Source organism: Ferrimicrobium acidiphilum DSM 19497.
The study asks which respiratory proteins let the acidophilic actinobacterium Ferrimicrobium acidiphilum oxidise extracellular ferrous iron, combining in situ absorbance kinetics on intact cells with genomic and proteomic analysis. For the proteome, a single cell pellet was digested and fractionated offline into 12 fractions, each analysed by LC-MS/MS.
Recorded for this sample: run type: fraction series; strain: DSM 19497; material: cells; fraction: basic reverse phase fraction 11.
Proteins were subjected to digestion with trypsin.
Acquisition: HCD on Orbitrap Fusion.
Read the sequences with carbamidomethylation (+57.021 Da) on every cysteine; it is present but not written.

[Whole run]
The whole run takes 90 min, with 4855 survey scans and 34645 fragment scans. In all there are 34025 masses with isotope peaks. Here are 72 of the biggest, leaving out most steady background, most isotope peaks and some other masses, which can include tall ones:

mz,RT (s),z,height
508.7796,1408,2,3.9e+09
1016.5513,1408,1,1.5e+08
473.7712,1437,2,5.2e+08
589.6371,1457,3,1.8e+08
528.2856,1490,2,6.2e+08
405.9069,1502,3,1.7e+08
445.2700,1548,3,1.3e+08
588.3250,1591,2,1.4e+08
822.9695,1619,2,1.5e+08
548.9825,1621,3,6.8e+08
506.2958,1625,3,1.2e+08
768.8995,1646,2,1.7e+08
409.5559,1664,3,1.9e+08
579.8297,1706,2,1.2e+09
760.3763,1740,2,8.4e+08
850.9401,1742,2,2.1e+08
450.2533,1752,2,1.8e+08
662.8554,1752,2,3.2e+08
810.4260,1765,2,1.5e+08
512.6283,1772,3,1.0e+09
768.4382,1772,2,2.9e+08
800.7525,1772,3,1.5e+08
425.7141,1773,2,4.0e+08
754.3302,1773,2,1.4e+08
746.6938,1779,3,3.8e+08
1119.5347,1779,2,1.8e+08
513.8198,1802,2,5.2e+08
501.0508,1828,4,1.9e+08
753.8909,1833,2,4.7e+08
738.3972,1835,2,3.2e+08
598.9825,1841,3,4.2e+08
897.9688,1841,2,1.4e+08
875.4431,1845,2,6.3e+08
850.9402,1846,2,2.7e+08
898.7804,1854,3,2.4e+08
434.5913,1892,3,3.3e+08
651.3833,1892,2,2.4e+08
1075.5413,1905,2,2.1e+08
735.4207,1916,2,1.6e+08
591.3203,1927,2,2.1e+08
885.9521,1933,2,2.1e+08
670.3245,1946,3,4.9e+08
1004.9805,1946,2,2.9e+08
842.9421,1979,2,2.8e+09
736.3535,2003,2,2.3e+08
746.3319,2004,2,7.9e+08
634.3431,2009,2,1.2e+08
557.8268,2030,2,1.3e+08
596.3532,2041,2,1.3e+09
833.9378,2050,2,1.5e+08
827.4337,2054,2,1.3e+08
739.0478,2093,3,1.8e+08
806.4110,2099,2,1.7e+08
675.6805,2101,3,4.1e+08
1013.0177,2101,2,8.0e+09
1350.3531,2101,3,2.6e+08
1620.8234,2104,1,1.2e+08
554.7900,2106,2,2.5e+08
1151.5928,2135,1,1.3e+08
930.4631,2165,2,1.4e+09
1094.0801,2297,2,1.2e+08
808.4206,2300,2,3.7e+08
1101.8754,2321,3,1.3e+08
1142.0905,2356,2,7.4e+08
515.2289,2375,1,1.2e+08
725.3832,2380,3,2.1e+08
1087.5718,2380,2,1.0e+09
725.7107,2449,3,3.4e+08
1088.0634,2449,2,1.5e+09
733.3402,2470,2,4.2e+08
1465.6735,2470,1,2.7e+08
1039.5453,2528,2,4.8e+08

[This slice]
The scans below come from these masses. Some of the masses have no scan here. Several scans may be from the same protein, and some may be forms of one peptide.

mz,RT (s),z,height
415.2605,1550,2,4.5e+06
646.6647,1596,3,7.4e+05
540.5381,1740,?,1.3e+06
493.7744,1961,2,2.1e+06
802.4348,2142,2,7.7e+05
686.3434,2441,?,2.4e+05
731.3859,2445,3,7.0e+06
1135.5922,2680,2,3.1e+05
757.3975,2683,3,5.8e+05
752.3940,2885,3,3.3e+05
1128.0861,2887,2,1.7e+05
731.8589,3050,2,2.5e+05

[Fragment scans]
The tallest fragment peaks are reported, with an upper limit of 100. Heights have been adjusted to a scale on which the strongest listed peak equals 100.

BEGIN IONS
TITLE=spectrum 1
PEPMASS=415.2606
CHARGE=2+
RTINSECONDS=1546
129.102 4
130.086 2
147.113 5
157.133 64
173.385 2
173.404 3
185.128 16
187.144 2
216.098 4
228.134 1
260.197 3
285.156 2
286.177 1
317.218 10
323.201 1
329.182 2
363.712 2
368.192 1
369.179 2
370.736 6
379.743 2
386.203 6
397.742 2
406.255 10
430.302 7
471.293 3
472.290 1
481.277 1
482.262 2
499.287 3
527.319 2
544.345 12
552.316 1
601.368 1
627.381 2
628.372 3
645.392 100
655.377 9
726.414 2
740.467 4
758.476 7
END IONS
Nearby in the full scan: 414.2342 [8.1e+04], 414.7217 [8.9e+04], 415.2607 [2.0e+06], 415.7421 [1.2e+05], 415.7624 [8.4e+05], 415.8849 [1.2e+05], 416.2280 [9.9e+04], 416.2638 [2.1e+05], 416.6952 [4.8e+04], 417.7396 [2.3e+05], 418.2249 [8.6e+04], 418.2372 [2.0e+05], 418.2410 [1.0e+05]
Ions assigned:
y1-H2O: 129.102
y1-NH3: 130.086
y1: 147.113
a2: 157.133
b2: 185.128
internal TN: 216.098
internal NL: 228.134
y2: 260.197
internal NLG: 285.156
b3: 286.177
y3: 317.218
y6^2+: 323.201
internal LTN: 329.182
y7-H2O^2+: 370.736
y7^2+: 379.743
internal TNLG: 386.203
precursor-H2O^2+: 406.255
y4: 430.302
y5-NH3: 527.319
y5: 544.345
b6-H2O: 552.316
y6-H2O: 627.381
y6-NH3: 628.372
y6: 645.392
y7-H2O: 740.467
y7: 758.476
Sequence: ALTNLGLK, very strong
Source protein: Large ribosomal subunit protein bL12 (rplL, A0A0D8FXJ3)

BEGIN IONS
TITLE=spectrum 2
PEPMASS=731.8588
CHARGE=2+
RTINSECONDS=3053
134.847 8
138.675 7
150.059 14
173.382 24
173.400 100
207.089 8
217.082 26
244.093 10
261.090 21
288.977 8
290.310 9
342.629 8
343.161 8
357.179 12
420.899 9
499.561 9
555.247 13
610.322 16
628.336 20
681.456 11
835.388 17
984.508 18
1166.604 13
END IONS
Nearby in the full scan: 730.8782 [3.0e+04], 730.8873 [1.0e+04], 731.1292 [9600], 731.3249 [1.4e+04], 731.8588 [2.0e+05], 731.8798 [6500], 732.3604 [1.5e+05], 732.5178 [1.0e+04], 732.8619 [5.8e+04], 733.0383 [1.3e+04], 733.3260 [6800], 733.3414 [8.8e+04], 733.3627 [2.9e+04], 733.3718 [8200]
Ions assigned:
y1: 150.059
y2-H2O: 261.090
internal DVQ: 343.161
internal LDQ: 357.179
b6-H2O: 610.322
b6: 628.336
y7: 835.388
b9: 984.508
b11-H2O: 1166.604
Sequence: ADVQTLLDQISEM, strong
Source protein: Large ribosomal subunit protein bL12 (rplL, A0A0D8FXJ3)

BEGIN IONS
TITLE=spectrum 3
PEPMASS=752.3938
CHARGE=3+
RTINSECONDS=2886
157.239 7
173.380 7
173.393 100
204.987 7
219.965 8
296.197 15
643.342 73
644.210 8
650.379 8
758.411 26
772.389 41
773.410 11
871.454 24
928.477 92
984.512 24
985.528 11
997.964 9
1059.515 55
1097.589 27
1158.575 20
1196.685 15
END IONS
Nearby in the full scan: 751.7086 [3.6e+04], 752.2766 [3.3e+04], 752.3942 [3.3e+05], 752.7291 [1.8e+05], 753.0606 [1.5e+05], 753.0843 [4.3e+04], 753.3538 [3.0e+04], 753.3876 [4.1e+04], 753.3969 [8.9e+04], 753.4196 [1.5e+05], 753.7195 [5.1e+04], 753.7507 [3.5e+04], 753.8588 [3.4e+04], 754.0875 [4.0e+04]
Ions assigned:
b3-H2O: 296.197
y5: 643.342
b7: 758.411
y6: 772.389
y7: 871.454
y8: 928.477
b9: 984.512
y9: 1059.515
b10: 1097.589
y10: 1158.575
Sequence: VTILEMAPEIVMGVEPEIQ[+0.9840]R, strong
Source protein: Dihydrolipoyl dehydrogenase (pdhD1, A0A0D8FUU0)

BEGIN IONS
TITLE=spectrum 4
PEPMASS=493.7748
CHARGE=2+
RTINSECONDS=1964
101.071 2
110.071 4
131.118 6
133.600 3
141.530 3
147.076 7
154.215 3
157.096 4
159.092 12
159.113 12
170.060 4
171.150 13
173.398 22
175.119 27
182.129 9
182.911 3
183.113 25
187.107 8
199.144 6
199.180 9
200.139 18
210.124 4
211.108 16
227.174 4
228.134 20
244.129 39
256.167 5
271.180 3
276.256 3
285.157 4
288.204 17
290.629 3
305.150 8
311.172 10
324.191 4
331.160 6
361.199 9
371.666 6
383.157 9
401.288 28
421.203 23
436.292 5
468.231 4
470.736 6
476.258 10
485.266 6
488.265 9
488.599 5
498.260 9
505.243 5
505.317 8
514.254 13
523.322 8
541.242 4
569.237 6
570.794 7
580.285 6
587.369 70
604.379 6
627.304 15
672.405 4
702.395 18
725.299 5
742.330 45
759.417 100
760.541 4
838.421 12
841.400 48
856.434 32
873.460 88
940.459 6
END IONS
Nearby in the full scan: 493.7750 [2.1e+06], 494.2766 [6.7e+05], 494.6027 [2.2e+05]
Ions assigned:
imm. W: 159.092
y1: 175.119
internal IL-CO: 199.180
a2: 200.139
b2-H2O: 210.124
b2-NH3: 211.108
internal IL: 227.174
b2: 228.134
y2-NH3: 271.180
b3: 285.157
y2: 288.204
b4-NH3: 383.157
y3: 401.288
precursor-NH3^2+: 485.266
b5-NH3: 569.237
y4: 587.369
y5: 702.395
y6: 759.417
y7-NH3: 856.434
y7: 873.460
Sequence: LNGDWILR, very strong
Source protein: Cytochrome c-type biogenesis protein CcmF (ccmF, A0A0D8FSX0)

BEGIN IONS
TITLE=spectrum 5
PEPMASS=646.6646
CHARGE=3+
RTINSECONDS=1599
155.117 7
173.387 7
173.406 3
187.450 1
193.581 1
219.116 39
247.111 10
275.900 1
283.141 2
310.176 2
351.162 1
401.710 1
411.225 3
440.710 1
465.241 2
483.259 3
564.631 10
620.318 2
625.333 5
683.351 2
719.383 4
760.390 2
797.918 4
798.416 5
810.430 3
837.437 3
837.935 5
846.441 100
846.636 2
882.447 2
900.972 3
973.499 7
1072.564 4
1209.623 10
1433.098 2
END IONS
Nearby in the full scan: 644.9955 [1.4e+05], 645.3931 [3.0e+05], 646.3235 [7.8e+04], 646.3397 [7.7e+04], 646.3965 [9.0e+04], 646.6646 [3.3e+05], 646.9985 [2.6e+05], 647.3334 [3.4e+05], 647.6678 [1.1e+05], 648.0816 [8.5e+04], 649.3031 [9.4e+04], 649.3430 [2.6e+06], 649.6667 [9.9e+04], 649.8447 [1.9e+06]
Ions assigned:
a2: 219.116
b2: 247.111
internal PGQ: 283.141
y2: 310.176
y3: 411.225
internal PGQTV: 483.259
y15^3+: 564.631
internal PGQTVH: 620.318
precursor-CH4SO^3+: 625.333
y13-H2O^2+: 760.390
y14^2+: 797.918
y14^2+ isotope: 798.416
y7: 810.430
y15-H2O^2+: 837.437
y15-NH3^2+: 837.935
y15^2+: 846.441
y8: 973.499
y9: 1072.564
y10: 1209.623
Sequence: M[+15.9949]VPGQTVHVYGQTLTYK, very strong
Source protein: Cytochrome c-type biogenesis protein CcmF (ccmF, A0A0D8FSX0)

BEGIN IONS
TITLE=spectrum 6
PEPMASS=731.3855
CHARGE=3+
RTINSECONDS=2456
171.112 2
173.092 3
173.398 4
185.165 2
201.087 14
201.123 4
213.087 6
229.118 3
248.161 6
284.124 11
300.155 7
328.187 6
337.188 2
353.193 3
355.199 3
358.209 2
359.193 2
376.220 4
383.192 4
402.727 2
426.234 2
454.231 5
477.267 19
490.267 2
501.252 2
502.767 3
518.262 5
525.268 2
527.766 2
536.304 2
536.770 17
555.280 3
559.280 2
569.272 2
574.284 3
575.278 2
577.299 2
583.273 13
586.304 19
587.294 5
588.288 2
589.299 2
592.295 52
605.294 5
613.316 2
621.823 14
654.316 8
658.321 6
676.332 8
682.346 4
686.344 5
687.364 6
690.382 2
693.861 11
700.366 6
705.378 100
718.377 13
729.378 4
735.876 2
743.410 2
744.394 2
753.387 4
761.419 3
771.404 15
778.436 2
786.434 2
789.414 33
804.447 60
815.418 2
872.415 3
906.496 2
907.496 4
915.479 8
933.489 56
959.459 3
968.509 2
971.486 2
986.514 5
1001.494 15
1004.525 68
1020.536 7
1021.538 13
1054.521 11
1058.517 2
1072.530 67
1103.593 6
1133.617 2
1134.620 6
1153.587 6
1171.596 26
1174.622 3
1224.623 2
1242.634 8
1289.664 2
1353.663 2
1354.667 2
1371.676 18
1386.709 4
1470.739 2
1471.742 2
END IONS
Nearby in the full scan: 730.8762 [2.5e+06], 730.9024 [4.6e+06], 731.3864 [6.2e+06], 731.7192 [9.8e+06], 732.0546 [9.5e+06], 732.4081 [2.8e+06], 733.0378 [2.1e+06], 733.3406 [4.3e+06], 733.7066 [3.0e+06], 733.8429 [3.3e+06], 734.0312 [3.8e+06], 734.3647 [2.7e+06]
Ions assigned: no ion series assigned
Sequence: none found

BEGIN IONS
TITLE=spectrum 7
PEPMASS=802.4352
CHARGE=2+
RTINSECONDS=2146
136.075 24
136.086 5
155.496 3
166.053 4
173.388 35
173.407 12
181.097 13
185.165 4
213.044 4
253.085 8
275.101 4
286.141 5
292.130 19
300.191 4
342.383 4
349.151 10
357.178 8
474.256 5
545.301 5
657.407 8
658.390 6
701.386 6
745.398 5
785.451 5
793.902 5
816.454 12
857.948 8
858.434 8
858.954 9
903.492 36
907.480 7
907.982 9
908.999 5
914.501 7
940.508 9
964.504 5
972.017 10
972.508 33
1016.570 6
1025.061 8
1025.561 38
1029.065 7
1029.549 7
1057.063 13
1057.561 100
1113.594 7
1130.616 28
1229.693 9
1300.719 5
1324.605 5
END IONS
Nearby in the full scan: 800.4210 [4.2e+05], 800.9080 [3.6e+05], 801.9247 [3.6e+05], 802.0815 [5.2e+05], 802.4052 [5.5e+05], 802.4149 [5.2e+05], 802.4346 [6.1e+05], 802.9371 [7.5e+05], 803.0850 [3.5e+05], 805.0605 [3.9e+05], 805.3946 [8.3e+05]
Ions assigned:
b3-H2O: 286.141
b4-H2O: 357.178
b5: 474.256
y5: 545.301
y6: 658.390
b7: 701.386
y8: 816.454
y9: 903.492
y10: 1016.570
b12-NH3: 1113.594
b12: 1130.616
y12: 1229.693
y13: 1300.719
Sequence: TTTAVNLSASLAELGR, very strong
Source protein: Sporulation initiation inhibitor protein Soj (soj, A0A0D8FT42)

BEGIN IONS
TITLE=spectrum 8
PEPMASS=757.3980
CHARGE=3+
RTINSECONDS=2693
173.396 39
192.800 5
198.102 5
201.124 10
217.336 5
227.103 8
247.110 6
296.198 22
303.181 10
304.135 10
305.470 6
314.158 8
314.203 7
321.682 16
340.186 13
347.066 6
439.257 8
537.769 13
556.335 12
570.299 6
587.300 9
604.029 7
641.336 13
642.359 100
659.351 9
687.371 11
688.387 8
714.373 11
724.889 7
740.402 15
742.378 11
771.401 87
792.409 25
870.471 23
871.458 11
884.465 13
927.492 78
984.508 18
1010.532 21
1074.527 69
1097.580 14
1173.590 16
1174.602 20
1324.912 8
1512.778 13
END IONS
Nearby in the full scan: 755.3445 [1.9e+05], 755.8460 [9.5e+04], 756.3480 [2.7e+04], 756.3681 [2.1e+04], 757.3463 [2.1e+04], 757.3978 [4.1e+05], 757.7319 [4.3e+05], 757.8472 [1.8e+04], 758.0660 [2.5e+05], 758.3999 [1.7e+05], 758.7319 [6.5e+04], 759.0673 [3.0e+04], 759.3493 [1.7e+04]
Compared with scan 3, this peptide measures about 15.01 Da heavier. Recurring here: scan 3's b9 and b10. Shifted by that mass: that scan's y9 to 1074.527, y10 to 1173.590.
Ions assigned:
b2: 201.124
internal PE: 227.103
internal VM[+15.9949]: 247.110
b3-H2O: 296.198
y2: 303.181
internal VM[+15.9949]G: 304.135
b3: 314.203
y5^2+: 321.682
internal PEI: 340.186
internal PEIV: 439.257
y9^2+: 537.769
b5: 556.335
y10^2+: 587.300
y5: 642.359
b6: 687.371
b7-H2O: 740.402
y6: 771.401
y14^2+: 792.409
y7: 870.471
y8: 927.492
b9: 984.508
y9-CH4SO: 1010.532
y9: 1074.527
b10: 1097.580
y10: 1173.590
y10 isotope: 1174.602
y13: 1512.778
Sequence: VTILEMAPEIVM[+15.9949]GVEPEIQR, very strong
Source protein: Dihydrolipoyl dehydrogenase (pdhD1, A0A0D8FUU0)

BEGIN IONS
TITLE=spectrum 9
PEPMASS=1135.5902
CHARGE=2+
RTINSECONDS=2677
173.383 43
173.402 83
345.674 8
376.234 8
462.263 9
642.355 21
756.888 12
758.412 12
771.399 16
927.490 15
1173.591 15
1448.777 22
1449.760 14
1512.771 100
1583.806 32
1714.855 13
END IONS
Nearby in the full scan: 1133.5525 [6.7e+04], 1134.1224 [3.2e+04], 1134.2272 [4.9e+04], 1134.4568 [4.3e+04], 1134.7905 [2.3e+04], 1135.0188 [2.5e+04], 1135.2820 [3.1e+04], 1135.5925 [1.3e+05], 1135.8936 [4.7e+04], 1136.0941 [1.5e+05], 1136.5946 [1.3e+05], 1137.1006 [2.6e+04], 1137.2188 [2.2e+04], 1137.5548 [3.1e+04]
The same neutral mass as scan 8, at another charge and at about the same time. Shared peaks include scan 8's y5, y6, y8, y10 and y13.
Ions assigned:
y5: 642.355
y13^2+: 756.888
b7: 758.412
y6: 771.399
y8: 927.490
y10: 1173.591
y13-CH4SO: 1448.777
y13: 1512.771
y14: 1583.806
y15: 1714.855
Sequence: VTILEMAPEIVM[+15.9949]GVEPEIQR, strong
Source protein: Dihydrolipoyl dehydrogenase (pdhD1, A0A0D8FUU0)

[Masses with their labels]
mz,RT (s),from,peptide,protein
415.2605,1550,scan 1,ALTNLGLK,rplL
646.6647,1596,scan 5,M[+15.9949]VPGQTVHVYGQTLTYK,ccmF
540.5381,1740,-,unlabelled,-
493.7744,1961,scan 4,LNGDWILR,ccmF
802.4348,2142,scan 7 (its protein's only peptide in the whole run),TTTAVNLSASLAELGR,soj (rests on one peptide)
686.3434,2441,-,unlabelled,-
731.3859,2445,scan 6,unlabelled,-
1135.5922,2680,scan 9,VTILEMAPEIVM[+15.9949]GVEPEIQR,pdhD1
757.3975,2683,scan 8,VTILEMAPEIVM[+15.9949]GVEPEIQR,pdhD1
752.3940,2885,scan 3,VTILEMAPEIVMGVEPEIQ[+0.9840]R,pdhD1
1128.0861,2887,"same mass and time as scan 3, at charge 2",VTILEMAPEIVMGVEPEIQ[+0.9840]R,pdhD1
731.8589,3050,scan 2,ADVQTLLDQISEM,rplL

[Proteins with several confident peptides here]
- Scans 1 and 2: 2 peptides of Large ribosomal subunit protein bL12 (rplL, A0A0D8FXJ3). These scans cover residues 2-14 and 84-91 of its 130 residues.
- Scans 4 and 5: 2 peptides of Cytochrome c-type biogenesis protein CcmF (ccmF, A0A0D8FSX0). These scans cover residues 203-210 and 520-536 of its 656 residues.